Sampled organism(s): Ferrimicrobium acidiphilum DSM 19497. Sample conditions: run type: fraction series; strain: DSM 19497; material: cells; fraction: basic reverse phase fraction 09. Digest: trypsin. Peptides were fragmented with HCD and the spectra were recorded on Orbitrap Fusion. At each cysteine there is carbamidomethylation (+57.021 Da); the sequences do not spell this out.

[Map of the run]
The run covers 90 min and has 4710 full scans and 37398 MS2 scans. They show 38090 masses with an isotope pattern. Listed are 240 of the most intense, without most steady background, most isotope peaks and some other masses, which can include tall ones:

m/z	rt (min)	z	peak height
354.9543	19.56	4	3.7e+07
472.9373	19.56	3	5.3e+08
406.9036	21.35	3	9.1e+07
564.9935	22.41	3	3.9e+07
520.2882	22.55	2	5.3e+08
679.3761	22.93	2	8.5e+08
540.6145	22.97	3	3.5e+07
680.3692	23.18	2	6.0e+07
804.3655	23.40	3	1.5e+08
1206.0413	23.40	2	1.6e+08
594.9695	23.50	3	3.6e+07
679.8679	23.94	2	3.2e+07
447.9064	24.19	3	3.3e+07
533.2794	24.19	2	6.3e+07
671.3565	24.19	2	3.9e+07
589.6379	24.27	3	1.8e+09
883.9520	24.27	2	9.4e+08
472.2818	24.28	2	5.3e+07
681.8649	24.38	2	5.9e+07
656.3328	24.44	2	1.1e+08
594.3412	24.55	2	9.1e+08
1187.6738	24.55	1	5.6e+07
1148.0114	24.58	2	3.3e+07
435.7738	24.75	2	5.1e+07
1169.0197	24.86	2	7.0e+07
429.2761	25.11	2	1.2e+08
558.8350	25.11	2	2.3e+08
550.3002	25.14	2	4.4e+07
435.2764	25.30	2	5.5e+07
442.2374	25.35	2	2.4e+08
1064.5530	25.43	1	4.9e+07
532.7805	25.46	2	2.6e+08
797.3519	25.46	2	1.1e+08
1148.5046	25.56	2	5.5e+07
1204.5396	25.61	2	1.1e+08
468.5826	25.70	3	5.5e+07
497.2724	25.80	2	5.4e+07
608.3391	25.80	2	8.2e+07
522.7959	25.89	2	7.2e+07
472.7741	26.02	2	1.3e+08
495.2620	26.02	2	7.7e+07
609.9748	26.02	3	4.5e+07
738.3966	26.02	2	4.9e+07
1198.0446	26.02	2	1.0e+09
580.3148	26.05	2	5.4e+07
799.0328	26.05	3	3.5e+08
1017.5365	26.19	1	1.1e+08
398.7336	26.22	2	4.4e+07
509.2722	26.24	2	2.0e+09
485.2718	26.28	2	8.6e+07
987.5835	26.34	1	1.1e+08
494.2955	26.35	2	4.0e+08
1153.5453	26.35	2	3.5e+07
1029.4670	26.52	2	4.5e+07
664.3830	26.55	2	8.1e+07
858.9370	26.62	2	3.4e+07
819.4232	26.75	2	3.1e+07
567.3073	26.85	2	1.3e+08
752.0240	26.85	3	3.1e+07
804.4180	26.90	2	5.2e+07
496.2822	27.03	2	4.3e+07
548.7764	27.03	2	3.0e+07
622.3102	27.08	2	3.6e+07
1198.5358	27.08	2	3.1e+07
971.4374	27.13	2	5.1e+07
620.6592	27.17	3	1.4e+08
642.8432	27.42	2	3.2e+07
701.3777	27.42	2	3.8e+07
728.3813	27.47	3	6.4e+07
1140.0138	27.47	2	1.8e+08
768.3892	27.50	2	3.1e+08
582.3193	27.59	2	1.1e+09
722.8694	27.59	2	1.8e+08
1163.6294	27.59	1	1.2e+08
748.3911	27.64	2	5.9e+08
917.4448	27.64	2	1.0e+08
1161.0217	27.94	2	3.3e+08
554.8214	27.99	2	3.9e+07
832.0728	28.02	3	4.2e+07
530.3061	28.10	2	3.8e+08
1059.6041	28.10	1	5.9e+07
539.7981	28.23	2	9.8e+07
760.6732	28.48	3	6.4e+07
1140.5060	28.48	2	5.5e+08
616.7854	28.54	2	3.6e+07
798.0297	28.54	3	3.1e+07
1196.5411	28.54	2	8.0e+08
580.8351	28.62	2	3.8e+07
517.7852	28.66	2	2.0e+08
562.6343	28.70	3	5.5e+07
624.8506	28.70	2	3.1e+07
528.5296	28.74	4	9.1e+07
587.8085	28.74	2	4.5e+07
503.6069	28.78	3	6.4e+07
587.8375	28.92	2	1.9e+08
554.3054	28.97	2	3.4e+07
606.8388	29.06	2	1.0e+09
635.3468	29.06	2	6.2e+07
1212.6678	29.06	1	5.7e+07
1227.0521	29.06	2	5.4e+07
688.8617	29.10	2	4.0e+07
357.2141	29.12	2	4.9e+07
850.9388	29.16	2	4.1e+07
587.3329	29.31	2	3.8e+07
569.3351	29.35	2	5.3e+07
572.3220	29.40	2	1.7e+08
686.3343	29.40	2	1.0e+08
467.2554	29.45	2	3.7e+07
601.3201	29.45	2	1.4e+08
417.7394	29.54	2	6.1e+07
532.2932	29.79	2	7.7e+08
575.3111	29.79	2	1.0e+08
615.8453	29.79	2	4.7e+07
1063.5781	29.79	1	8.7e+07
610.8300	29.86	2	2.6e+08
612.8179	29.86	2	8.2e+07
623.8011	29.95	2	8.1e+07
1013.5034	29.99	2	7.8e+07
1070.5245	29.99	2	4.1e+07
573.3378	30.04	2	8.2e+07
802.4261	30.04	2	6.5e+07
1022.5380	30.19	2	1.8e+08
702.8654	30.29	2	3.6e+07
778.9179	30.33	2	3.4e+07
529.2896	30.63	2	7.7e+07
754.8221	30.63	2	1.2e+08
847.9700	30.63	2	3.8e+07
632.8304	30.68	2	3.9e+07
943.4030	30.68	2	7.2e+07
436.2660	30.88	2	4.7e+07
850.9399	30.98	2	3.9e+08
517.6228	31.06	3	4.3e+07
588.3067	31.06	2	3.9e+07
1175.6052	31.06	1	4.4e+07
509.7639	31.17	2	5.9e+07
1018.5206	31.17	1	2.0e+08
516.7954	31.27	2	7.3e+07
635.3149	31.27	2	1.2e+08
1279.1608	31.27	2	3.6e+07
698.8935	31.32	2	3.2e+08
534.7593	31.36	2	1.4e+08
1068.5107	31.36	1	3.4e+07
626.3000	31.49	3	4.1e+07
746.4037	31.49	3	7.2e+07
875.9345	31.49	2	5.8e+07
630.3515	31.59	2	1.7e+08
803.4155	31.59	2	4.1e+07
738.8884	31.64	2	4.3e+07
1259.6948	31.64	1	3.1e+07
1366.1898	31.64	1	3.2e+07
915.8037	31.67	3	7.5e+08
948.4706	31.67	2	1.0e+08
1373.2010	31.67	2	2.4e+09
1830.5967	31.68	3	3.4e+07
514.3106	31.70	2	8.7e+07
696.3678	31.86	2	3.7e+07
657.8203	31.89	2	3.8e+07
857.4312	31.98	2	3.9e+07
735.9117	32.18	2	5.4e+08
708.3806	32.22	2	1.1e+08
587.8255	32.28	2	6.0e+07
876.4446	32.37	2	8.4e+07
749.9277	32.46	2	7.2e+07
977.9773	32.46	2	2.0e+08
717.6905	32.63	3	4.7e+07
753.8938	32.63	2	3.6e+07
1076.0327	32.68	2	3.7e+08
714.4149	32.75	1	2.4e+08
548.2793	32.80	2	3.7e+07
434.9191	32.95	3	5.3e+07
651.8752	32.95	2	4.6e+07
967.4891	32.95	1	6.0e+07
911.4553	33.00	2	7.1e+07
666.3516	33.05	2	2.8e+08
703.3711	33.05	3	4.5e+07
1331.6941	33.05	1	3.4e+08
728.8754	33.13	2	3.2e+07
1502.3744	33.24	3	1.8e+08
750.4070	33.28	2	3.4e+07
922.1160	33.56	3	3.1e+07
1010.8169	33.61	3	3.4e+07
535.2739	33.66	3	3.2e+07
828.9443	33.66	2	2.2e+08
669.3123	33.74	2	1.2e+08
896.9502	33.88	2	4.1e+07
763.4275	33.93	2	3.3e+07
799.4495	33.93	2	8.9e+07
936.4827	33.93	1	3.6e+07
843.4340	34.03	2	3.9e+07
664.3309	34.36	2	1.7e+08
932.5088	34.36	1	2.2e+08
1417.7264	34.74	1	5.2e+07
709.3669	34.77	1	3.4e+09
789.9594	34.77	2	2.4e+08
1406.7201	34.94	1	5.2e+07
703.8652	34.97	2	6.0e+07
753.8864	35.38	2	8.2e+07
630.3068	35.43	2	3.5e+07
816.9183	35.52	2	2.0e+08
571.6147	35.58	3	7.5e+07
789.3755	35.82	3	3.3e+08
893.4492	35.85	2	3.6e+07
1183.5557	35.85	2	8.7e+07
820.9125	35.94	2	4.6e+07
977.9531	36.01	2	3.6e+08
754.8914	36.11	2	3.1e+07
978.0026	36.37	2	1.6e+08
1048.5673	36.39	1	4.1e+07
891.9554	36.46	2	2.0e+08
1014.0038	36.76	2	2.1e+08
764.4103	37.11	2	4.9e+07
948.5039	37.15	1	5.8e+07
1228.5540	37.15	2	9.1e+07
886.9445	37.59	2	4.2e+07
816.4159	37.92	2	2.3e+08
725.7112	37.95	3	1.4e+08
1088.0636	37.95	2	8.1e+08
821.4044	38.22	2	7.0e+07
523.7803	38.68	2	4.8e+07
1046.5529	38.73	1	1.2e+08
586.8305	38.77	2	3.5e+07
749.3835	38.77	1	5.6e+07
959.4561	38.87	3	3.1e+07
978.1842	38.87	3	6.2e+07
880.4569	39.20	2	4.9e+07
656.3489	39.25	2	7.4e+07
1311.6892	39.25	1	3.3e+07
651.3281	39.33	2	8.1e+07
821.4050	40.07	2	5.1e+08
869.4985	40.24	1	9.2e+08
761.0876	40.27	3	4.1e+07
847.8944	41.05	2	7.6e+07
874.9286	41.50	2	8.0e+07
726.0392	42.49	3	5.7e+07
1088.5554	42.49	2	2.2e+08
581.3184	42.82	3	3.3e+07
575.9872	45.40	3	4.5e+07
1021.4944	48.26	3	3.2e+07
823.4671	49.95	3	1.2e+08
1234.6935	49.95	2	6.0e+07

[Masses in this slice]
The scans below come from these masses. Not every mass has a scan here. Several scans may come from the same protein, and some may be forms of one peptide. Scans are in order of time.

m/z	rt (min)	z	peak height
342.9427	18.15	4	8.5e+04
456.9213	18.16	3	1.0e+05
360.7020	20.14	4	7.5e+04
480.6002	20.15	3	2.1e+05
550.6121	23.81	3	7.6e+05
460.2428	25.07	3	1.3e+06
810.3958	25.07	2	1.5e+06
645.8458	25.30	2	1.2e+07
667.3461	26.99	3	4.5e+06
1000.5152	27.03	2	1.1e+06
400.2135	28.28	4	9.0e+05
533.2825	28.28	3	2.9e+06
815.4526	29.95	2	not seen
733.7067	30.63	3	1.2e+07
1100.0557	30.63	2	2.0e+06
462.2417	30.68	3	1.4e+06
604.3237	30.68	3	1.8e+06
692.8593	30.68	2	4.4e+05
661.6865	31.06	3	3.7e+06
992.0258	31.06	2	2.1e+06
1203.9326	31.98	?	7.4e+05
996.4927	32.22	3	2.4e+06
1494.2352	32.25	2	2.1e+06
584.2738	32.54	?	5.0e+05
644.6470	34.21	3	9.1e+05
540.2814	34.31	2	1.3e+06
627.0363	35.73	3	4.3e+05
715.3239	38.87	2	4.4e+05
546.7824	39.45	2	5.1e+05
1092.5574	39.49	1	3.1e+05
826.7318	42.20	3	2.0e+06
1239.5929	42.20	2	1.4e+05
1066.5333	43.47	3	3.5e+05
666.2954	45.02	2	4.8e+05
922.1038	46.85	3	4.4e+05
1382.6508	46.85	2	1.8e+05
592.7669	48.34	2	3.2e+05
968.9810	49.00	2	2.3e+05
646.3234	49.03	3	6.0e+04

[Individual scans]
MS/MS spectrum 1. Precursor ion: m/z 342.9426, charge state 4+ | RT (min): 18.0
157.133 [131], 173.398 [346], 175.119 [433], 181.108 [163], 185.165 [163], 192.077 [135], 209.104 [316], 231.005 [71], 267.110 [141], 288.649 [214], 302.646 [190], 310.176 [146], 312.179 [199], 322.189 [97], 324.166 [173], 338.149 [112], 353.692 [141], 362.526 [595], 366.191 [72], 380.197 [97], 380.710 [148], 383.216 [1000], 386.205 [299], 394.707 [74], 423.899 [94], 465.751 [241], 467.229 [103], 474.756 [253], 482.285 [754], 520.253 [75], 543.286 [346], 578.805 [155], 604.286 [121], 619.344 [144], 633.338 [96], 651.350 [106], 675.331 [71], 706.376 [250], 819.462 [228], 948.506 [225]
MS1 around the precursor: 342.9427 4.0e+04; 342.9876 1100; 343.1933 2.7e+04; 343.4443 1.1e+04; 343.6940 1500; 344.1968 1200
Matched peaks:
  175.119 y1 +R
  312.179 y2 +H
  383.216 y3 +A
  482.285 y4 +V
  619.344 y5 +H
  310.176 y5²⁺
  706.376 y6 +S
  353.692 y6²⁺
  819.462 y7 +L
  948.506 y8 +E
  474.756 y8²⁺
  543.286 y9²⁺ +H
  362.526 y9³⁺
  578.805 y10²⁺ +A
  386.205 y10³⁺
  423.899 y11³⁺ +L
  366.191 y3-NH3
  465.751 y8-H2O²⁺
  185.165 a2
  181.108 AH-CO internal
  209.104 AH internal
  267.110 HE internal
  322.189 LAH internal
  324.166 SHV internal
  338.149 AHE internal
  380.197 HEL internal
  467.229 HELS internal
Possible identities:
- VLAHELSHVAHR	firm, 99%
From: Protease HtpX homolog (htpX, A0A0D8FRW7)

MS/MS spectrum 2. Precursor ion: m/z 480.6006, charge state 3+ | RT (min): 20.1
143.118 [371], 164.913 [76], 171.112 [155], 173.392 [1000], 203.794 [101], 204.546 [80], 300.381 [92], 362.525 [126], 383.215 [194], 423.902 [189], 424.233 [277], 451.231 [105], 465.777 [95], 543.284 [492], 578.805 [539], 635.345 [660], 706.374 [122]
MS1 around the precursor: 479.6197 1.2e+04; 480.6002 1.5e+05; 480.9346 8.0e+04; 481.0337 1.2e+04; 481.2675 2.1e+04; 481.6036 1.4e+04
Relative to scan 1, this peptide measures about 71.04 Da heavier. Shared peaks include that scan's y3, y6, y9²⁺ and y10²⁺.
Matched peaks:
  383.215 y3 +AHR
  706.374 y6 +SHV
  543.284 y9²⁺ +HEL
  578.805 y10²⁺ +A
  635.345 y11²⁺ +L
  171.112 b2 +AV
  143.118 a2
  451.231 LAHE internal
Possible identities:
- AVLAHELSHVAHR	good, 90%
From: Protease HtpX homolog (htpX, A0A0D8FRW7)

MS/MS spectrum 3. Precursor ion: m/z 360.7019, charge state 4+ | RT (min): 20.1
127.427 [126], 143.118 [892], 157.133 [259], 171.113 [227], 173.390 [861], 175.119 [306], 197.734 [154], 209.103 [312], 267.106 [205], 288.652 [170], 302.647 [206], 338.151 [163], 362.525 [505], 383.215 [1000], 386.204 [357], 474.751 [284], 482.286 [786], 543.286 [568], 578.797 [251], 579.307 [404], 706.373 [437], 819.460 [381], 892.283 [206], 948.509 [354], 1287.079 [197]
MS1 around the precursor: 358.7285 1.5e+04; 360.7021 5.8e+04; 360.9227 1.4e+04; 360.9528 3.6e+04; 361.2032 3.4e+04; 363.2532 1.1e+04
Same neutral mass as scan 2, in a different charge state and at about the same time. The peaks in common include scan 2's b2, y3, y6, y9²⁺ and y10²⁺.
Matched peaks:
  175.119 y1 +R
  383.215 y3 +AH
  482.286 y4 +V
  706.373 y6 +SH
  819.460 y7 +L
  948.509 y8 +E
  474.751 y8²⁺
  543.286 y9²⁺ +H
  362.525 y9³⁺
  578.797 y10²⁺ +A
  386.204 y10³⁺
  171.113 b2 +AV
  143.118 a2
  209.103 AH internal
  267.106 HE internal
Possible identities:
- AVLAHELSHVAHR	firm, 99%
From: Protease HtpX homolog (htpX, A0A0D8FRW7)

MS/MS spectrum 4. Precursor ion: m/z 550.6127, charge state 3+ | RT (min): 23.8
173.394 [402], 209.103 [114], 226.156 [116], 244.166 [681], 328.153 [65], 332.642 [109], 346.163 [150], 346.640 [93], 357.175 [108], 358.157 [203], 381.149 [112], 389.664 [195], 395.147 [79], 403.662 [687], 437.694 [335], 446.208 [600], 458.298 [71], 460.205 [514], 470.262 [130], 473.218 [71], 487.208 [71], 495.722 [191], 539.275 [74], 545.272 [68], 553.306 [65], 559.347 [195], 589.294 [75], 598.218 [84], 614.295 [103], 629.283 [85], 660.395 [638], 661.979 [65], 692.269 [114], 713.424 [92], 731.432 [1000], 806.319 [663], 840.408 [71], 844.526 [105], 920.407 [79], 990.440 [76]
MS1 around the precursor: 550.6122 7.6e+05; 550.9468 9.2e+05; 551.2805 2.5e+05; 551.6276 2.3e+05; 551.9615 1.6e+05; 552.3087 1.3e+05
Matched peaks:
  244.166 y2 +PK
  458.298 y4 +TI
  559.347 y5 +T
  660.395 y6 +T
  731.432 y7 +A
  209.103 b2 +AH
  346.163 b3 +H
  692.269 b5 +WC
  346.640 b5²⁺
  806.319 b6 +N
  403.662 b6²⁺
  460.205 b7²⁺ +I
  990.440 b8 +A
  495.722 b8²⁺
  226.156 y2-H2O
  713.424 y7-H2O
  328.153 b3-H2O
  395.147 b6-NH3²⁺
  487.208 b8-NH3²⁺
  598.218 HWCN internal
Possible identities:
- AHHWCNIATTTIPK	firm, 99%
From: Uncharacterized protein (FEAC_24340, A0A0D8FRA0)

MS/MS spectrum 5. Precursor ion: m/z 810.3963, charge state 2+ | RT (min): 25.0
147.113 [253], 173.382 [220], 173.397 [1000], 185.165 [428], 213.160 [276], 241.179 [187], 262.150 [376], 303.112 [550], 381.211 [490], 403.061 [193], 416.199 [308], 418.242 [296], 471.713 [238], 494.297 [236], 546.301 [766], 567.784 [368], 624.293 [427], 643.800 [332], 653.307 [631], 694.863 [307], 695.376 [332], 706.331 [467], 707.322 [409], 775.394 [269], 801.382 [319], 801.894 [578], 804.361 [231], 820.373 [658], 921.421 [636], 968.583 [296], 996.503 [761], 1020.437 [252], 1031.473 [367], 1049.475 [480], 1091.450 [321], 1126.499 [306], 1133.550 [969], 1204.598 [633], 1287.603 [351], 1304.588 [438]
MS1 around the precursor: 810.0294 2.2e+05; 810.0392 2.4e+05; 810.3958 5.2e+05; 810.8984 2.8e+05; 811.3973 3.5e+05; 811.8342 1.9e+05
Matched peaks:
  147.113 y1 +K
  381.211 y3 +SF
  494.297 y4 +L
  996.503 y10
  1133.550 y11 +H
  1204.598 y12 +A
  694.863 y14²⁺ +AL
  303.112 b3 +ACA
  416.199 b4 +L
  624.293 b6 +AH
  1126.499 b12
  801.382 precursor-H2O²⁺
  801.894 precursor-NH3²⁺
Possible identities:
- ACALAHGEGSTALSFK	firm, 99%
From: Uncharacterized protein (FEAC_24340, A0A0D8FRA0)

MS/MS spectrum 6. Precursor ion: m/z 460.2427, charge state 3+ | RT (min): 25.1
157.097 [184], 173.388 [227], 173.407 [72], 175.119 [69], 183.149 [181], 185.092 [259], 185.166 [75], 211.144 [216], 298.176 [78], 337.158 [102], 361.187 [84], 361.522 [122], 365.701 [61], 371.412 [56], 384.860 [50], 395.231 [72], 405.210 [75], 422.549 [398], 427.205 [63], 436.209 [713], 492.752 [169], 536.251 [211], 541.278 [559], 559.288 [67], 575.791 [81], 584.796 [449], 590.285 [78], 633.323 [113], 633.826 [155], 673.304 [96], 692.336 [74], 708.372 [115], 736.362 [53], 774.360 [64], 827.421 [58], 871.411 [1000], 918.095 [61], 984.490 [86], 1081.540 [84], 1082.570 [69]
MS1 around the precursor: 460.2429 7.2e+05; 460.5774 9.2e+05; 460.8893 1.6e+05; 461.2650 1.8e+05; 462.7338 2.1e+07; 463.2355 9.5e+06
Matched peaks:
  175.119 y1 +R
  405.210 y3 +TE
  536.251 y4 +M
  673.304 y5 +H
  337.158 y5²⁺
  774.360 y6 +T
  871.411 y7 +P
  436.209 y7²⁺
  984.490 y8 +L
  492.752 y8²⁺
  1081.540 y9 +P
  541.278 y9²⁺
  361.187 y9³⁺
  584.796 y10²⁺ +S
  633.323 y11²⁺ +P
  422.549 y11³⁺
  211.144 b2 +IP
  298.176 b3 +S
  395.231 b4 +P
  427.205 y7-H2O²⁺
  575.791 y10-H2O²⁺
  183.149 a2
  157.097 PS-CO internal
  185.092 PS internal
  633.826 y11²⁺ 13C
Possible identities:
- IPSPLPTHMTER	firm, 99%
From: Serine/threonine phosphatase stp (stp2, A0A0D8FTE3)

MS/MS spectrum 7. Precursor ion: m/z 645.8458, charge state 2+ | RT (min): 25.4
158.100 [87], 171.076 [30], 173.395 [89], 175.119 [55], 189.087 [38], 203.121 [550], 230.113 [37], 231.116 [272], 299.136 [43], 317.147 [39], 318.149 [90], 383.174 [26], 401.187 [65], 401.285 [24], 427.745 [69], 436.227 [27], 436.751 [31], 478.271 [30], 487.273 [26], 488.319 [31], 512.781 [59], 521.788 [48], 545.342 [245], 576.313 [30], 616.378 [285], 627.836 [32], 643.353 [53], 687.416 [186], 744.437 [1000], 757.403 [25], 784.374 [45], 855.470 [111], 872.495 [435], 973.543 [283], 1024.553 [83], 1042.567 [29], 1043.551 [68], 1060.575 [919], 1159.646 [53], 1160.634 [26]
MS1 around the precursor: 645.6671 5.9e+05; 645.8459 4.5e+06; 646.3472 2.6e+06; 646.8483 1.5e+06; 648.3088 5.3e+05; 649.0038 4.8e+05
Matched peaks:
  175.119 y1 +R
  401.285 y3 +II
  488.319 y4 +S
  545.342 y5 +G
  616.378 y6 +A
  687.416 y7 +A
  744.437 y8 +G
  872.495 y9 +Q
  436.751 y9²⁺
  973.543 y10 +T
  487.273 y10²⁺
  1060.575 y11 +S
  1159.646 y12 +V
  231.116 b2 +MV
  318.149 b3 +S
  855.470 y9-NH3
  427.745 y9-H2O²⁺
  478.271 y10-H2O²⁺
  1042.567 y11-H2O
  1043.551 y11-NH3
  521.788 y11-H2O²⁺
  401.187 b4-H2O
  203.121 a2
  171.076 ST-H2O internal
  189.087 ST internal
  230.113 TQ internal
  299.136 STQ-H2O internal
  317.147 STQ internal
Possible identities:
- MVSTQGAAGSIIR	firm, 99%
From: DUF4232 domain-containing protein (FEAC_03240, A0A0D8FYV9)

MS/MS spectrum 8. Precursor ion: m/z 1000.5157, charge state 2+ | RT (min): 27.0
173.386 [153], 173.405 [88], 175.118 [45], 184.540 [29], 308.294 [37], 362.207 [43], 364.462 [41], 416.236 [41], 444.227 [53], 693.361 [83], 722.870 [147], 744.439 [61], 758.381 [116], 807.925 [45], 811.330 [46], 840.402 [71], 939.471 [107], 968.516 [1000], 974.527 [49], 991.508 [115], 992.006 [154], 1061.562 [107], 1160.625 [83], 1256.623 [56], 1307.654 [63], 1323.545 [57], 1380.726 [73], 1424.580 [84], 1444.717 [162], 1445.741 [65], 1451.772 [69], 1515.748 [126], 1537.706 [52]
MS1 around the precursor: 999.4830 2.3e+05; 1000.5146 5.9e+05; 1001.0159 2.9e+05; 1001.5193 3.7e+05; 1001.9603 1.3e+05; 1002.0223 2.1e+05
Matched peaks:
  175.118 y1 +R
  744.439 y8
  974.527 y10 +TQ[+0.9840]
  1061.562 y11 +S
  1160.625 y12 +V
  1307.654 y13 +M[+15.9949]
  1444.717 y14 +H
  722.870 y14²⁺
  1515.748 y15 +A
  758.381 y15²⁺
  807.925 y16²⁺ +V
  693.361 b7
  840.402 b8 +M[+15.9949]
  939.471 b9 +V
  1380.726 y14-CH4SO
  968.516 precursor-CH4SO²⁺
  991.508 precursor-H2O²⁺
  992.006 precursor-NH3²⁺
Possible identities:
- SANLVAHM[+15.9949]VSTQ[+0.9840]GAAGSIIR	good, 85%
From: DUF4232 domain-containing protein (FEAC_03240, A0A0D8FYV9)

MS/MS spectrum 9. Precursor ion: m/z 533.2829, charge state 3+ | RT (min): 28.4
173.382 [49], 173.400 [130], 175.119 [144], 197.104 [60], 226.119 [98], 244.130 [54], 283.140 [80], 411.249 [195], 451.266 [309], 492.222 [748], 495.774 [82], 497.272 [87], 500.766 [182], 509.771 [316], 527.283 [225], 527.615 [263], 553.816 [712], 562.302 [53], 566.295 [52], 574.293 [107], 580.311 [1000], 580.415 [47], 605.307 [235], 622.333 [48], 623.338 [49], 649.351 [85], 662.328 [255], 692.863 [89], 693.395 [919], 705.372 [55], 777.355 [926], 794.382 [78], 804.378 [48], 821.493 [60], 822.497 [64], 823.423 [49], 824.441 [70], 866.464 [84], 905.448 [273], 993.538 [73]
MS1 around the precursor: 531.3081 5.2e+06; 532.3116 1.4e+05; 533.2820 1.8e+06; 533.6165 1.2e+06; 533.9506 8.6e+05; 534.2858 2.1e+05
Matched peaks:
  175.119 y1 +R
  451.266 y3 +YL
  580.311 y4 +E
  693.395 y5 +L
  821.493 y6 +K
  411.249 y6²⁺
  993.538 y8 +GD
  497.272 y8²⁺
  553.816 y9²⁺ +I
  692.863 y11²⁺ +YD
  492.222 b4
  605.307 b5 +I
  662.328 b6 +G
  777.355 b7 +D
  905.448 b8 +K
  509.771 b9²⁺ +L
  574.293 b10²⁺ +E
  562.302 y4-H2O
  197.104 b2-NH3
  500.766 b9-H2O²⁺
  527.283 precursor-H2O³⁺
  244.130 DK internal
  527.615 precursor-H2O³⁺ 13C
  822.497 y6 13C
Possible identities:
- GRYDIGDKLEYLR	firm, 99%
From: UTP--glucose-1-phosphate uridylyltransferase (gtaB, A0A0D8FWZ8)

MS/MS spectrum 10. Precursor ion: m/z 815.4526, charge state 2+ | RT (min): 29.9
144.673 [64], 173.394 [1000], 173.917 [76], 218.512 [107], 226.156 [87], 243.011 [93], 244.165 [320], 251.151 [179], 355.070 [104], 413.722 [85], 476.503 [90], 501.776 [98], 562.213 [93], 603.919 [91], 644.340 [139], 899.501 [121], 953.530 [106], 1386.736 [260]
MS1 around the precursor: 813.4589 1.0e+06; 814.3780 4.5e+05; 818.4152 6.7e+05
Matched peaks:
  244.165 y2 +PK
  953.530 y9
  251.151 b2 +HL
  501.776 b9²⁺
  644.340 b12²⁺ +VN[+0.9840]A
  1386.736 b13 +V
  226.156 y2-H2O
Possible identities:
- HLLANQPDLVN[+0.9840]AVPK	fair, 65%
- HLLAN[+0.9840]QPDLVNAVPK	speculative, 5%
- HLLANQ[+0.9840]PDLVNAVPK	speculative, 5%
These differ only in where the modification sits.
From: Cell division protein FtsX (ftsX, A0A0D8FXU2), if the peptide is right

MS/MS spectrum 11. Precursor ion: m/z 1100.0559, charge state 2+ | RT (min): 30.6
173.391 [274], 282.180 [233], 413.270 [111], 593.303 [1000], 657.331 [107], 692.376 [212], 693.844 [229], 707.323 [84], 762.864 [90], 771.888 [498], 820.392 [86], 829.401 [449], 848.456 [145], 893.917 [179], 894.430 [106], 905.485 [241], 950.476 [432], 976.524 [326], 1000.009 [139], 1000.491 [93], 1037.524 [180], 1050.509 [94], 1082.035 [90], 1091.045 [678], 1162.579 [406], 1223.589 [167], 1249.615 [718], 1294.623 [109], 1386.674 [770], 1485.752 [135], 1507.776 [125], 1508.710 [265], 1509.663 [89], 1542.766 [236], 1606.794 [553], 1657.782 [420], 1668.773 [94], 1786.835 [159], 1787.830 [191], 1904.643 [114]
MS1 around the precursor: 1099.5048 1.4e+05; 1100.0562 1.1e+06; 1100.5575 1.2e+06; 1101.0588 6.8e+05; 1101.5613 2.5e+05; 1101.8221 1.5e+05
Matched peaks:
  593.303 y5
  692.376 y6 +V
  848.456 y8 +GV
  905.485 y9 +G
  976.524 y10 +A
  1162.579 y12 +GE
  1249.615 y13 +S
  1386.674 y14 +H
  693.844 y14²⁺
  1485.752 y15 +V
  1542.766 y16 +G
  771.888 y16²⁺
  1657.782 y17 +N[+0.9840]
  829.401 y17²⁺
  1786.835 y18 +E
  893.917 y18²⁺
  1000.009 y20²⁺ +VL
  1050.509 y21²⁺ +T
  413.270 b4
  950.476 b9
  1037.524 b10 +S
  1223.589 b12 +GE
  1294.623 b13 +A
  1606.794 b17
  820.392 y17-H2O²⁺
  282.180 b3-H2O
  1091.045 precursor-H2O²⁺
  1787.830 y18 13C
Possible identities:
- VTVLEN[+0.9840]GVHSGEAGGVVPSSFR	firm, 99%
From: Peptidase M20 dimerisation domain-containing protein (FEAC_27960, A0A0D8FQP2)

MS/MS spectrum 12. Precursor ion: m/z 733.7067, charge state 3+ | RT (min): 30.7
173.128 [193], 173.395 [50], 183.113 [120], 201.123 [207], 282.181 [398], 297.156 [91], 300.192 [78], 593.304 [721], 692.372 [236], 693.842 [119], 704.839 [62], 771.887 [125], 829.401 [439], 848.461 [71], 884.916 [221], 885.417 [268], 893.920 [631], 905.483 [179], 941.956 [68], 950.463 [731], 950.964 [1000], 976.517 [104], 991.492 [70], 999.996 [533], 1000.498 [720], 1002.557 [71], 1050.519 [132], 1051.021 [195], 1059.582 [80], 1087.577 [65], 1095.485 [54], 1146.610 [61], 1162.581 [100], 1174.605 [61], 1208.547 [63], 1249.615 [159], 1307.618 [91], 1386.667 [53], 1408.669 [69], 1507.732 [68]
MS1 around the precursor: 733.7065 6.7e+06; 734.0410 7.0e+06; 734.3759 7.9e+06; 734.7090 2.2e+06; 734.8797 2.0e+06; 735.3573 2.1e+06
Same neutral mass as scan 11, in a different charge state and at about the same time. The peaks in common include scan 11's y13, y14, y14²⁺, y16²⁺, y17²⁺, y18²⁺, y20²⁺ and y21²⁺.
Matched peaks:
  593.304 y5
  297.156 y5²⁺
  692.372 y6 +V
  848.461 y8 +GV
  905.483 y9 +G
  976.517 y10 +A
  1162.581 y12 +GE
  1249.615 y13 +S
  1386.667 y14 +H
  693.842 y14²⁺
  771.887 y16²⁺ +GV
  829.401 y17²⁺ +N[+0.9840]
  893.920 y18²⁺ +E
  950.463 y19²⁺ +L
  999.996 y20²⁺ +V
  1050.519 y21²⁺ +T
  201.123 b2 +VT
  300.192 b3 +V
  1408.669 b15
  704.839 b15²⁺
  1507.732 b16 +V
  884.916 y18-H2O²⁺
  941.956 y19-NH3²⁺
  991.492 y20-NH3²⁺
  183.113 b2-H2O
  282.181 b3-H2O
  173.128 a2
  885.417 y18-H2O²⁺ 13C
  950.964 y19²⁺ 13C
  1000.498 y20²⁺ 13C
  1051.021 y21²⁺ 13C
Possible identities:
- VTVLEN[+0.9840]GVHSGEAGGVVPSSFR	firm, 99%
From: Peptidase M20 dimerisation domain-containing protein (FEAC_27960, A0A0D8FQP2)

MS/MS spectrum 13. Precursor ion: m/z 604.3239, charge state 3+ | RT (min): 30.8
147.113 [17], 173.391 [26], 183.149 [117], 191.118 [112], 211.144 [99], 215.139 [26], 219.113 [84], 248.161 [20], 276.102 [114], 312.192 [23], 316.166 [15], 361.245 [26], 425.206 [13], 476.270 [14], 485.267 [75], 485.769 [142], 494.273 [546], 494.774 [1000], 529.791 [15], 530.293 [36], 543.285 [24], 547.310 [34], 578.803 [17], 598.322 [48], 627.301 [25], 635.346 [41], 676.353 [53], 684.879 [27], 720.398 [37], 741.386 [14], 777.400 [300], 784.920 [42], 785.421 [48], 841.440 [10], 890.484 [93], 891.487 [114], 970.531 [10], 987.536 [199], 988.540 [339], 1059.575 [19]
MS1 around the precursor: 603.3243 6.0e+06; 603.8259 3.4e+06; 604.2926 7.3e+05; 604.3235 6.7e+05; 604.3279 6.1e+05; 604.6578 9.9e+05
Compared with scan 2, the neutral mass is about 371.17 Da heavier. The peaks in common include scan 2's y9²⁺, y10²⁺ and y11²⁺.
Matched peaks:
  543.285 y9²⁺
  578.803 y10²⁺ +A
  635.346 y11²⁺ +L
  684.879 y12²⁺ +V
  720.398 y13²⁺ +A
  784.920 y14²⁺ +E
  425.206 b4-H2O
  741.386 b14-H2O²⁺
  215.139 a2
  598.322 precursor-H2O³⁺
  785.421 y14²⁺ 13C
Possible identities:
- ELEAVLAHELSHVAHR	good, 90%
From: Protease HtpX homolog (htpX, A0A0D8FRW7)

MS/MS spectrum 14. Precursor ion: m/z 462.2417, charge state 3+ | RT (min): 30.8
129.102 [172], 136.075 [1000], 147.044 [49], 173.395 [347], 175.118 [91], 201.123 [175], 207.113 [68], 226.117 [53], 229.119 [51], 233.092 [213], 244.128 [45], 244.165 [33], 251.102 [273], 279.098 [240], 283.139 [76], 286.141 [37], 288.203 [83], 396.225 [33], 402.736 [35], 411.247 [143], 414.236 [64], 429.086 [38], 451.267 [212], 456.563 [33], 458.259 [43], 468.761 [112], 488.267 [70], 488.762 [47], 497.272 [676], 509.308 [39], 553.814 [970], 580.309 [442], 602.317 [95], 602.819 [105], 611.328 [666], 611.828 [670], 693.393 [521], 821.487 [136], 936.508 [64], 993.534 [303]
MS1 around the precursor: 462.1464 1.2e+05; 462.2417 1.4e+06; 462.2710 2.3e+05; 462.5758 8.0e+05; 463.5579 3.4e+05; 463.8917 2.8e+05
Against scan 9, the neutral mass is about 213.12 Da lighter. The peaks in common include that scan's y3, y4, y5, y6, y6²⁺, y8, y8²⁺ and y9²⁺. Moved by the same mass: scan 9's b4 to 279.098 (b2 here).
Matched peaks:
  175.118 y1 +R
  288.203 y2 +L
  451.267 y3 +Y
  580.309 y4 +E
  693.393 y5 +L
  821.487 y6 +K
  411.247 y6²⁺
  936.508 y7 +D
  468.761 y7²⁺
  993.534 y8 +G
  497.272 y8²⁺
  553.814 y9²⁺ +I
  611.328 y10²⁺ +D
  279.098 b2 +YD
  402.736 y6-NH3²⁺
  488.267 y8-H2O²⁺
  488.762 y8-NH3²⁺
  602.317 y10-H2O²⁺
  602.819 y10-NH3²⁺
  251.102 a2
  456.563 precursor-NH3³⁺
  201.123 DI-CO internal
  229.119 DI internal
  244.128 DK internal
  286.141 DIG internal
  414.236 IGDK internal
  136.075 imm. Y
  611.828 y10²⁺ 13C
Possible identities:
- YDIGDKLEYLR	firm, 99%
From: UTP--glucose-1-phosphate uridylyltransferase (gtaB, A0A0D8FWZ8)

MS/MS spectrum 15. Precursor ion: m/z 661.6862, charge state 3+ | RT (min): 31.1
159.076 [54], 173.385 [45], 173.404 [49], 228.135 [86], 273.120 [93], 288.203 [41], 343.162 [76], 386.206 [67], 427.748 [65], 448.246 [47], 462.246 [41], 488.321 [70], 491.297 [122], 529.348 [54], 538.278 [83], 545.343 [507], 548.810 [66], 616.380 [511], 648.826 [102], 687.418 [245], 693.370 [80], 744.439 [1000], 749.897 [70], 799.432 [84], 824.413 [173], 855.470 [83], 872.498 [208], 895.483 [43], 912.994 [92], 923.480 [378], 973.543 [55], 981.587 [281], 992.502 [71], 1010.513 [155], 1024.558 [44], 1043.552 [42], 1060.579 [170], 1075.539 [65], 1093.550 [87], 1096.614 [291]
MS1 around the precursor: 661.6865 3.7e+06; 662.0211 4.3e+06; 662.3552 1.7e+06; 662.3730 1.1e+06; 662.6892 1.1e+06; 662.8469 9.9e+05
Against scan 7, the neutral mass is about 692.36 Da heavier. Recurring here: that scan's y4, y5, y6, y7, y8, y9, y10 and y11. Moved by the same mass: that scan's b2 to 923.480 (b9 here), b3 to 1010.513 (b10 here).
Matched peaks:
  288.203 y2 +IR
  488.321 y4 +SI
  545.343 y5 +G
  616.380 y6 +A
  687.418 y7 +A
  744.439 y8 +G
  872.498 y9 +Q
  973.543 y10 +T
  1060.579 y11 +S
  749.897 y15²⁺
  799.432 y16²⁺ +V
  912.994 y18²⁺ +NL
  159.076 b2 +SA
  273.120 b3 +N
  386.206 b4 +L
  693.370 b7 +VAH
  824.413 b8 +M
  923.480 b9 +V
  462.246 b9²⁺
  1010.513 b10 +S
  648.826 b13²⁺ +TQG
  855.470 y9-NH3
  427.748 y9-H2O²⁺
  1043.552 y11-NH3
  992.502 b10-H2O
  1093.550 b11-H2O
  895.483 a9
Possible identities:
- SANLVAHMVSTQGAAGSIIR	firm, 99%
From: DUF4232 domain-containing protein (FEAC_03240, A0A0D8FYV9)
Probably mixed in: VQDPQNLGAILR (2+, m/z 662.37): b2 228.135, b3 343.162, y5 529.348, y9 981.587, y10 1096.614

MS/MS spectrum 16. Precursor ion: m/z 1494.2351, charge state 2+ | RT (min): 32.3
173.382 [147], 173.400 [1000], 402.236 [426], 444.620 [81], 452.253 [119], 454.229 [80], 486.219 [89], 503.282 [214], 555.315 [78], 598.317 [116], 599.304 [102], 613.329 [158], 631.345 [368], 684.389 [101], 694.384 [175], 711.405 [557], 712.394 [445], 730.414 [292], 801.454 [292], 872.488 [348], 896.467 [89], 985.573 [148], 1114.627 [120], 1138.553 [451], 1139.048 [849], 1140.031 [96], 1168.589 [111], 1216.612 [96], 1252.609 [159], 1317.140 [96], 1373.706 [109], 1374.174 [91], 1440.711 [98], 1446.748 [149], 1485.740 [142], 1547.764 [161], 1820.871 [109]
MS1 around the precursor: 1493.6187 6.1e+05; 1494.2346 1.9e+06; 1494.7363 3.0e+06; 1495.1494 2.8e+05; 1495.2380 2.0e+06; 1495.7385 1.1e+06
Matched peaks:
  402.236 y4
  503.282 y5 +T
  631.345 y6 +Q
  730.414 y7 +V
  801.454 y8 +A
  872.488 y9 +A
  985.573 y10 +L
  1114.627 y11 +E
  1446.748 y14 +CAT
  1547.764 y15 +T
  1139.048 y23²⁺
  1252.609 y26²⁺ +AGV
  555.315 b5
  711.405 b7 +GV
  1168.589 b12
  1440.711 b15 +NSA
  613.329 y6-H2O
  712.394 y7-H2O
  694.384 b7-NH3
  1485.740 precursor-NH3²⁺
Possible identities:
- LLEQAGVPSSN[+0.9840]ANSATCATELAAVQTPTGK	speculative, 35%
- LLEQ[+0.9840]AGVPSSNANSATCATELAAVQTPTGK	speculative, 15%
- LLEQAGVPSSNAN[+0.9840]SATCATELAAVQTPTGK	speculative, 15%
These differ only in where the modification sits.
From: Uncharacterized protein (FEAC_24340, A0A0D8FRA0), if the peptide is right

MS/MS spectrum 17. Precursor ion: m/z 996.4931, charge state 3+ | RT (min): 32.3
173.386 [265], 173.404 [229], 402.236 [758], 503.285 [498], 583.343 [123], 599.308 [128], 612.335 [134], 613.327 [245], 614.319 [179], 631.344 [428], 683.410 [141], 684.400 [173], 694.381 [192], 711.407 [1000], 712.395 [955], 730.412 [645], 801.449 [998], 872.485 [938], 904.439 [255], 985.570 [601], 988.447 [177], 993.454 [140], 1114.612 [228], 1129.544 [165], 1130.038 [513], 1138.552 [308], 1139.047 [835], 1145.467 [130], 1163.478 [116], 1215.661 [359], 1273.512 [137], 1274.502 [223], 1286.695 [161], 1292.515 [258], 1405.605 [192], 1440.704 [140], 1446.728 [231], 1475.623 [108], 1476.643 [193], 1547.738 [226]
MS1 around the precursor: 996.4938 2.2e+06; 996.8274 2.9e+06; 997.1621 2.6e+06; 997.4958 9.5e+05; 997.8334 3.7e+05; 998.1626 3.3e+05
Matched peaks:
  402.236 y4
  503.285 y5 +T
  631.344 y6 +Q
  730.412 y7 +V
  801.449 y8 +A
  872.485 y9 +A
  985.570 y10 +L
  1114.612 y11 +E
  1215.661 y12 +T
  1286.695 y13 +A
  1446.728 y14 +C
  1139.047 y23²⁺
  612.335 b6
  711.407 b7 +V
  1440.704 b15
  613.327 y6-H2O
  614.319 y6-NH3
  712.395 y7-H2O
  1130.038 y23-H2O²⁺
  694.381 b7-NH3
  683.410 a7
Possible identities:
- LLEQAGVPSSNAN[+0.9840]SATCATELAAVQTPTGK	tentative, 40%
- LLEQAGVPSSN[+0.9840]ANSATCATELAAVQTPTGK	tentative, 40%
These differ only in where the modification sits.
From: Uncharacterized protein (FEAC_24340, A0A0D8FRA0), if the peptide is right

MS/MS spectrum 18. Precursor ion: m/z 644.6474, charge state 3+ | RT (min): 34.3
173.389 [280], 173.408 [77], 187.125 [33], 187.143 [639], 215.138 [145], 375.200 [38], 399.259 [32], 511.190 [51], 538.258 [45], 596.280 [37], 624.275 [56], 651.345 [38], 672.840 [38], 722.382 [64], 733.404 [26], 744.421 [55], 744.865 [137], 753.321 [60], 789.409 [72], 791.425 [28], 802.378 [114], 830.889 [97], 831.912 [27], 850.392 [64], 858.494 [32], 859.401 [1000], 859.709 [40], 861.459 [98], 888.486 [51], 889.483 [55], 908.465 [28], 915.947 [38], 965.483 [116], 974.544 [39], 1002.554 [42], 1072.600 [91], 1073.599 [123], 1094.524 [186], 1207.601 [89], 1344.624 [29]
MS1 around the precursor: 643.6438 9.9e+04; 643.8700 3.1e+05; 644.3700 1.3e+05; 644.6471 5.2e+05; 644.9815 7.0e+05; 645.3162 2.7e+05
Matched peaks:
  375.200 y3 +AER
  538.258 y4 +Y
  651.345 y5 +L
  722.382 y6 +A
  908.465 y7 +W
  965.483 y8 +G
  1094.524 y9 +E
  1207.601 y10 +I
  672.840 y11²⁺ +H
  744.865 y13²⁺ +SG
  802.378 y14²⁺ +N[+0.9840]
  830.889 y15²⁺ +G
  859.401 y16²⁺ +G
  915.947 y17²⁺ +L
  215.138 b2 +TL
  850.392 y16-H2O²⁺
  187.143 a2
Possible identities:
- TLGGN[+0.9840]SGHIEGWALYAER	firm, 99%
From: DUF885 domain-containing protein (FEAC_05090, A0A0D8FX93)

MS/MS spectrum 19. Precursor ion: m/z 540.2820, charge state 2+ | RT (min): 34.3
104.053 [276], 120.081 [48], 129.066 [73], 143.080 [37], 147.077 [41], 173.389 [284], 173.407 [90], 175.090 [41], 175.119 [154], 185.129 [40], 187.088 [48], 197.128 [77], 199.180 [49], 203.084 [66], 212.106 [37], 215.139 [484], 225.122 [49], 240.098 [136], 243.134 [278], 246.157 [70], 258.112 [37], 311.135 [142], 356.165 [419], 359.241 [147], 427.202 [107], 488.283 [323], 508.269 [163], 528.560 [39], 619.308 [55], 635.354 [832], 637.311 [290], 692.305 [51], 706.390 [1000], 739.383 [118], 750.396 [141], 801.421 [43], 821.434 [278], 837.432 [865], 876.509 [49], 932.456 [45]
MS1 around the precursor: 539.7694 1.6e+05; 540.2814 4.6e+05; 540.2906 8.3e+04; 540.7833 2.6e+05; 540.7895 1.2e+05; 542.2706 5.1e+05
Matched peaks:
  175.119 y1 +R
  246.157 y2 +A
  359.241 y3 +I
  488.283 y4 +E
  635.354 y5 +F
  706.390 y6 +A
  837.432 y7 +M
  243.134 b2 +EL
  225.122 b2-H2O
  356.165 b3-H2O
  427.202 b4-H2O
  215.139 a2
  175.090 MA-CO internal
  185.129 IA internal
  203.084 MA internal
  104.053 imm. M
  120.081 imm. F
Possible identities:
- ELMAFEIAR	firm, 99%
From: All-trans-phytoene synthase (crtB, A0A0D8FX05)

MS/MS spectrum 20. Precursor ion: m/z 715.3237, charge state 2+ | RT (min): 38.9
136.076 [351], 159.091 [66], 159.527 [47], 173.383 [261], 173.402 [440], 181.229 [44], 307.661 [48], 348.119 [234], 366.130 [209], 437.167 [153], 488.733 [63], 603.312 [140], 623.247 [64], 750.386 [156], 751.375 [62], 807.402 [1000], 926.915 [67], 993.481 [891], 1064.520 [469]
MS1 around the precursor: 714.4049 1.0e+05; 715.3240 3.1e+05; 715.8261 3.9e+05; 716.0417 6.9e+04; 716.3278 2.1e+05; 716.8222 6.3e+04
Matched peaks:
  603.312 y5
  750.386 y6 +F
  807.402 y7 +G
  993.481 y8 +W
  1064.520 y9 +A
  366.130 b3 +DSY
  437.167 b4 +A
  623.247 b5 +W
  488.733 y8-NH3²⁺
  348.119 b3-H2O
  136.076 imm. Y
  159.091 imm. W
Possible identities:
- DSYAWGFEELGR	good, 90%
From: DUF885 domain-containing protein (FEAC_05090, A0A0D8FX93)

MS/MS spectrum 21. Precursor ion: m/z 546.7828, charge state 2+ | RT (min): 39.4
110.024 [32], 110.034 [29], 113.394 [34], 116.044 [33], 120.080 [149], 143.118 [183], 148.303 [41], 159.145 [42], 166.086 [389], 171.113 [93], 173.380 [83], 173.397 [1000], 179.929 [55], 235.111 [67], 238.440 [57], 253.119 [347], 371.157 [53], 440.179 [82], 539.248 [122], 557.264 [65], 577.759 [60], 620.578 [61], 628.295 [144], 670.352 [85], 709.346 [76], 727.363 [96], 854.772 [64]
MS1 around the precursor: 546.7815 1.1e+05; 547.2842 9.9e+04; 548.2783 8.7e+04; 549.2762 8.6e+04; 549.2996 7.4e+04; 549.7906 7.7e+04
Matched peaks:
  166.086 y1 +F
  253.119 y2 +S
  171.113 b2 +AV
  628.295 b7
  727.363 b8 +V
  235.111 y2-H2O
  143.118 a2
  371.157 GPTD internal
  120.080 imm. F
Possible identities:
- AVSGPTDVLSF	firm, 99%
From: Endoribonuclease YbeY (ybeY, A0A0D8FUP2)

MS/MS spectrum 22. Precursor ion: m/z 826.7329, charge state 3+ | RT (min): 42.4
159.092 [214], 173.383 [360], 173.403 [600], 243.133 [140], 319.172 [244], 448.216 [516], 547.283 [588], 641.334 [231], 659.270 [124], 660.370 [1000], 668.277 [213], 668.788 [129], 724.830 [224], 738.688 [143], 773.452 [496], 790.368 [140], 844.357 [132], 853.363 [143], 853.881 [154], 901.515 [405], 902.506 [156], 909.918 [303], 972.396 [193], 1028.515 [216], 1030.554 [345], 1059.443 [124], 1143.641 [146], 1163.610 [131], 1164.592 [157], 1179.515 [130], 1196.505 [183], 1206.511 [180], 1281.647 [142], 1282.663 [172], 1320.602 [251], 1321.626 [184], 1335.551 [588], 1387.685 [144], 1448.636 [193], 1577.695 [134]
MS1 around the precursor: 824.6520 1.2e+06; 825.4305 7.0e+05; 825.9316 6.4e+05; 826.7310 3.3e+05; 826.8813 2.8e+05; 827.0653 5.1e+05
Matched peaks:
  319.172 y3 +SGR
  448.216 y4 +E
  547.283 y5 +V
  660.370 y6 +L
  773.452 y7 +L
  901.515 y8 +Q
  1030.554 y9 +E
  1143.641 y10 +L
  844.357 b7
  972.396 b8 +Q
  1059.443 b9 +S
  1206.511 b10 +F
  1335.551 b11 +E
  668.277 b11²⁺
  1448.636 b12 +L
  724.830 b12²⁺
  1577.695 b13 +E
  853.363 b14²⁺ +Q
  909.918 b15²⁺ +L
  659.270 b11-H2O²⁺
  243.133 IE internal
Possible identities:
- SIEDHFDQSFELEQLLVESGR	firm, 99%
From: UTP--glucose-1-phosphate uridylyltransferase (gtaB, A0A0D8FWZ8)

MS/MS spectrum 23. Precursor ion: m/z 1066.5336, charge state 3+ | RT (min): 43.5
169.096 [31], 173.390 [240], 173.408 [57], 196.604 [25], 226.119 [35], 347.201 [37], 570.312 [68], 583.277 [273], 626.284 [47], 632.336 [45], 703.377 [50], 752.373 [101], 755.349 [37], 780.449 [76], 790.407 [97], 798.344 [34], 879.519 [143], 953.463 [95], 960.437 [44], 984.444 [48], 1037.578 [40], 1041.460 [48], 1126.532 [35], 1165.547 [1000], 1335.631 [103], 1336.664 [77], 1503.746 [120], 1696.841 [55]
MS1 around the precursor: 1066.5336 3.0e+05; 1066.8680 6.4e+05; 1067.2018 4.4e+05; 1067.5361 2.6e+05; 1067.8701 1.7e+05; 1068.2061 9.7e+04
Matched peaks:
  347.201 y3 +TAR
  632.336 y6 +DGI
  703.377 y7 +A
  790.407 y8 +S
  953.463 y9 +Y
  1165.547 y11 +PD
  583.277 y11²⁺
  1335.631 y13 +GL
  1503.746 y15 +PA
  752.373 y15²⁺
  570.312 b5
  780.449 b7 +PI
  879.519 b8 +V
  1037.578 b10 +GT
  169.096 PA internal
  226.119 PAG internal
Possible identities:
- LVELDPIVGTELGAGDDPAGLPDYSADGITAR	good, 90%
From: DUF885 domain-containing protein (FEAC_05090, A0A0D8FX93)

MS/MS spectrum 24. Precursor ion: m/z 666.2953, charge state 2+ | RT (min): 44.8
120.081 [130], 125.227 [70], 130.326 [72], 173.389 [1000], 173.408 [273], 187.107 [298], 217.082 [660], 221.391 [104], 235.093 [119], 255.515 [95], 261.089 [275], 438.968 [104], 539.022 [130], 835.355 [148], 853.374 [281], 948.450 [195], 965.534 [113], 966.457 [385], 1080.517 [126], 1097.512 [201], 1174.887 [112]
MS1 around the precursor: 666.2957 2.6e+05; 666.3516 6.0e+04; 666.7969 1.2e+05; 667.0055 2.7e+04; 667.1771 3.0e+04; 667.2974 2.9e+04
Matched peaks: nothing assigned
Possible identities: unknown

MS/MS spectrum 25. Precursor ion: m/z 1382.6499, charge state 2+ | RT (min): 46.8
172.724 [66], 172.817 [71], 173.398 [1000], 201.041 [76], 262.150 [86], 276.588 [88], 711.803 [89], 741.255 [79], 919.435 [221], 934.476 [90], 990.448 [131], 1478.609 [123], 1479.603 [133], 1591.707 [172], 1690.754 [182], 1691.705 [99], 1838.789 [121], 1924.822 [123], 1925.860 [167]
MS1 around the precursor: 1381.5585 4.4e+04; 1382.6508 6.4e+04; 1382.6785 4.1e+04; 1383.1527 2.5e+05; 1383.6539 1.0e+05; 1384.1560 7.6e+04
Matched peaks:
  262.150 y2 +SR
  919.435 y9
  990.448 y10 +A
  1478.609 y14
  1591.707 y15 +I
  1690.754 y16 +V
  1924.822 y18 +SF
  1479.603 y14 13C
Possible identities:
- AVSGPTDVLSFVIEEDDAPFGGSPDSR	good, 90%
From: Endoribonuclease YbeY (ybeY, A0A0D8FUP2)

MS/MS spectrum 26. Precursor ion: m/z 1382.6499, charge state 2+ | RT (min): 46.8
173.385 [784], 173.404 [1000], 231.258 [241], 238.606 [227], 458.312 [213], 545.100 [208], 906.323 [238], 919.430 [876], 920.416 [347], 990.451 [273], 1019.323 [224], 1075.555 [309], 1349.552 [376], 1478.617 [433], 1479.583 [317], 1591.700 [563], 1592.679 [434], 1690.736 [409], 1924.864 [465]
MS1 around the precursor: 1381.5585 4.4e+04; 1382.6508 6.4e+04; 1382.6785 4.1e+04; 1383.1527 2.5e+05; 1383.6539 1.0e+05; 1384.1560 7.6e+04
Same precursor as scan 25 and at about the same time. The peaks in common include that scan's y9, y10, y14, y15 and y16.
Matched peaks:
  919.430 y9
  990.451 y10 +A
  1349.552 y13 +EDD
  1478.617 y14 +E
  1591.700 y15 +I
  1690.736 y16 +V
  1924.864 y18 +SF
Possible identities:
- AVSGPTDVLSFVIEEDDAPFGGSPDSR	good, 90%
From: Endoribonuclease YbeY (ybeY, A0A0D8FUP2)

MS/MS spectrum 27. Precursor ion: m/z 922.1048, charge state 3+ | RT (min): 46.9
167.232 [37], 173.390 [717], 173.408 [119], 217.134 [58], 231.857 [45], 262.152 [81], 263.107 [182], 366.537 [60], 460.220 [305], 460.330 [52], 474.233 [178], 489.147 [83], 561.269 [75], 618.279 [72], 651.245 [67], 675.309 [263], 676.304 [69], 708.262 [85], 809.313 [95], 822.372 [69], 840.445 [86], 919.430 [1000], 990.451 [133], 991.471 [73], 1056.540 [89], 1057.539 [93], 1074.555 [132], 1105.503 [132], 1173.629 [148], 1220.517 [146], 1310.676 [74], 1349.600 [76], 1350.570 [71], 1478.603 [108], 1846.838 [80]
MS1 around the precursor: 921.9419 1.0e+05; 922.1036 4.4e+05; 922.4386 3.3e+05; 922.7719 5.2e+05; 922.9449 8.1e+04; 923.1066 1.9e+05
The same neutral mass as scan 25, at another charge and at about the same time. The peaks in common include that scan's y2, y9, y10 and y14.
Matched peaks:
  262.152 y2 +SR
  474.233 y4 +PD
  561.269 y5 +S
  618.279 y6 +G
  675.309 y7 +G
  822.372 y8 +F
  919.430 y9 +P
  460.220 y9²⁺
  990.451 y10 +A
  1105.503 y11 +D
  1220.517 y12 +D
  1478.603 y14 +EE
  840.445 b9
  1074.555 b11 +SF
  1173.629 b12 +V
  1056.540 b11-H2O
  489.147 EEDD internal
  1057.539 b11-H2O 13C
Possible identities:
- AVSGPTDVLSFVIEEDDAPFGGSPDSR	firm, 99%
From: Endoribonuclease YbeY (ybeY, A0A0D8FUP2)

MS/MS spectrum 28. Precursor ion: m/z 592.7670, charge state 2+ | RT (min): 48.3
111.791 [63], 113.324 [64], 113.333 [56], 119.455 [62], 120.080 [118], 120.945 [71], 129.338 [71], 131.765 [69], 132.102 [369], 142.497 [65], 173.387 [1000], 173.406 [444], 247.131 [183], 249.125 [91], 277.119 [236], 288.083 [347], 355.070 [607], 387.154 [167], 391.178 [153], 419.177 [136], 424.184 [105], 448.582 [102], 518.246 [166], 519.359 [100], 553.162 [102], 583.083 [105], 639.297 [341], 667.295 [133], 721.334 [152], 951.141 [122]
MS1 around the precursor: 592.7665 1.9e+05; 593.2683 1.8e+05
Matched peaks:
  132.102 y1 +L
  247.131 y2 +D
  419.177 y4 +DG
  518.246 y5 +V
  277.119 b2 +FE
  424.184 b3 +F
  667.295 b5 +GW
  249.125 a2
  639.297 a5
  288.083 DGD internal
  387.154 VDGD internal
  391.178 FGW internal
  120.080 imm. F
Possible identities:
- FEFGWVDGDL	firm, 99%
From: Phosphoribosylaminoimidazole-succinocarboxamide synthase (purC2, A0A0D8FVF3)

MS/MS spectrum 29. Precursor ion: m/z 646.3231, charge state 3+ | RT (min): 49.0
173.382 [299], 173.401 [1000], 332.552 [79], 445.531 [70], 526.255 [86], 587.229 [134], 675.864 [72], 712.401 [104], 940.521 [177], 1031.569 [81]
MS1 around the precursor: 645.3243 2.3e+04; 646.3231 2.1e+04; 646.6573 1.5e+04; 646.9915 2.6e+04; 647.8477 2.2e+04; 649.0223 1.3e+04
Matched peaks:
  712.401 y6
  940.521 y8 +DL
  675.864 y12²⁺
  587.229 b5
Possible identities:
- EQDDVPIAEDLFYALAK	tentative, 60%
From: Endoribonuclease YbeY (ybeY, A0A0D8FUP2), if the peptide is right

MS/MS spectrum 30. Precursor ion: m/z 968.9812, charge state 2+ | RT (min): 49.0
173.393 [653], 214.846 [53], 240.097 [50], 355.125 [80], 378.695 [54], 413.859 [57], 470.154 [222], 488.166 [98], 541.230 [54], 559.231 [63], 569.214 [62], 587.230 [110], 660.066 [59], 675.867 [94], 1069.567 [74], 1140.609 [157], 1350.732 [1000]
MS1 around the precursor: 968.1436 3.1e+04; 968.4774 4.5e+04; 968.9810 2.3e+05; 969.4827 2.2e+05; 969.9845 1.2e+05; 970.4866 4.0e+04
Matched peaks:
  1069.567 y9
  1140.609 y10 +A
  1350.732 y12 +PI
  675.867 y12²⁺
  488.166 b4
  587.230 b5 +V
  240.097 b2-H2O
  355.125 b3-H2O
  470.154 b4-H2O
  569.214 b5-H2O
Possible identities:
- EQDDVPIAEDLFYALAK	good, 90%
From: Endoribonuclease YbeY (ybeY, A0A0D8FUP2)

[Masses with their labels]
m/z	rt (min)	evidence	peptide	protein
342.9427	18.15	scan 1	VLAHELSHVAHR	htpX
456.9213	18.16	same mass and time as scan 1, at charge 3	VLAHELSHVAHR	htpX
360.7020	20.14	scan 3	AVLAHELSHVAHR	htpX
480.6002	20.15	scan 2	AVLAHELSHVAHR	htpX
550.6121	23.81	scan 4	AHHWCNIATTTIPK	Uncharacterized protein (A0A0D8FRA0)
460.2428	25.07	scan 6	IPSPLPTHMTER	stp2
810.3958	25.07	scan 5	ACALAHGEGSTALSFK	Uncharacterized protein (A0A0D8FRA0)
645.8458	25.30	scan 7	MVSTQGAAGSIIR	DUF4232 domain-containing protein (A0A0D8FYV9)
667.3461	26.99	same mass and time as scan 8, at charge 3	SANLVAHM[+15.9949]VSTQ[+0.9840]GAAGSIIR	DUF4232 domain-containing protein (A0A0D8FYV9)
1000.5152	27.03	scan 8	SANLVAHM[+15.9949]VSTQ[+0.9840]GAAGSIIR	DUF4232 domain-containing protein (A0A0D8FYV9)
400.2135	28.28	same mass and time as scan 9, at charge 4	GRYDIGDKLEYLR	gtaB
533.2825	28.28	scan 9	GRYDIGDKLEYLR	gtaB
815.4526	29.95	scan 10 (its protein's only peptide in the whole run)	HLLANQPDLVN[+0.9840]AVPK (uncertain)	ftsX, if the peptide is right (rests on one peptide)
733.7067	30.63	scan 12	VTVLEN[+0.9840]GVHSGEAGGVVPSSFR	Peptidase M20 dimerisation domain-containing protein (A0A0D8FQP2)
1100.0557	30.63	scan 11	VTVLEN[+0.9840]GVHSGEAGGVVPSSFR	Peptidase M20 dimerisation domain-containing protein (A0A0D8FQP2)
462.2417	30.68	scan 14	YDIGDKLEYLR	gtaB
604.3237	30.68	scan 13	ELEAVLAHELSHVAHR	htpX
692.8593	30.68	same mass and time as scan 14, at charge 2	YDIGDKLEYLR	gtaB
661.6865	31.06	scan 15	SANLVAHMVSTQGAAGSIIR	DUF4232 domain-containing protein (A0A0D8FYV9)
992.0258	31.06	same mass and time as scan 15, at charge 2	SANLVAHMVSTQGAAGSIIR	DUF4232 domain-containing protein (A0A0D8FYV9)
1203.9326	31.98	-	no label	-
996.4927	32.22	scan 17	LLEQAGVPSSNAN[+0.9840]SATCATELAAVQTPTGK (only a guess)	Uncharacterized protein (A0A0D8FRA0), if the peptide is right
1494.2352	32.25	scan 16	LLEQAGVPSSN[+0.9840]ANSATCATELAAVQTPTGK (only a guess)	Uncharacterized protein (A0A0D8FRA0), if the peptide is right
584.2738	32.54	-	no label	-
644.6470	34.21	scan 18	TLGGN[+0.9840]SGHIEGWALYAER	DUF885 domain-containing protein (A0A0D8FX93)
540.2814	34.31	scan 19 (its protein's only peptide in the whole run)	ELMAFEIAR	crtB (rests on one peptide)
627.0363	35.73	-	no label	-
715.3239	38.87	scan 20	DSYAWGFEELGR	DUF885 domain-containing protein (A0A0D8FX93)
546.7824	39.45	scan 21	AVSGPTDVLSF	ybeY
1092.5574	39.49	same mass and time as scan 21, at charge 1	AVSGPTDVLSF	ybeY
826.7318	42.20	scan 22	SIEDHFDQSFELEQLLVESGR	gtaB
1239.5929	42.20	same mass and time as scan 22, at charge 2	SIEDHFDQSFELEQLLVESGR	gtaB
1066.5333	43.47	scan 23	LVELDPIVGTELGAGDDPAGLPDYSADGITAR	DUF885 domain-containing protein (A0A0D8FX93)
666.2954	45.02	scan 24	no label	-
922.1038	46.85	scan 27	AVSGPTDVLSFVIEEDDAPFGGSPDSR	ybeY
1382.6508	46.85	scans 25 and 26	AVSGPTDVLSFVIEEDDAPFGGSPDSR	ybeY
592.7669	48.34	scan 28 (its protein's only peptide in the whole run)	FEFGWVDGDL	purC2 (rests on one peptide)
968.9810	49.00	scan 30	EQDDVPIAEDLFYALAK	ybeY
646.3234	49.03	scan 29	EQDDVPIAEDLFYALAK (uncertain)	ybeY, if the peptide is right

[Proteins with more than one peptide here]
- Scans 1, 2, 3 and 13: 3 peptides of Protease HtpX homolog (htpX, A0A0D8FRW7). These scans cover residues 134-149 of its 319 residues.
- Scans 4 and 5: 2 peptides of Uncharacterized protein (FEAC_24340, A0A0D8FRA0). These scans cover residues 221-236 and 633-646 of its 683 residues. Scans 16 and 17 may belong here too.
- Scans 7, 8 and 15: 2 peptides of DUF4232 domain-containing protein (FEAC_03240, A0A0D8FYV9). These scans cover residues 73-92 of its 212 residues.
- Scans 9, 14 and 22: 3 peptides of UTP--glucose-1-phosphate uridylyltransferase (gtaB, A0A0D8FWZ8). These scans cover residues 63-83 and 251-263 of its 294 residues.
- Scans 18, 20 and 23: 3 peptides of DUF885 domain-containing protein (FEAC_05090, A0A0D8FX93). These scans cover residues 16-47, 245-256 and 399-416 of its 557 residues.
- Scans 21, 25, 26, 27 and 30: 3 peptides of Endoribonuclease YbeY (ybeY, A0A0D8FUP2). These scans cover residues 13-29 and 62-88 of its 184 residues. Scan 29 may belong here too.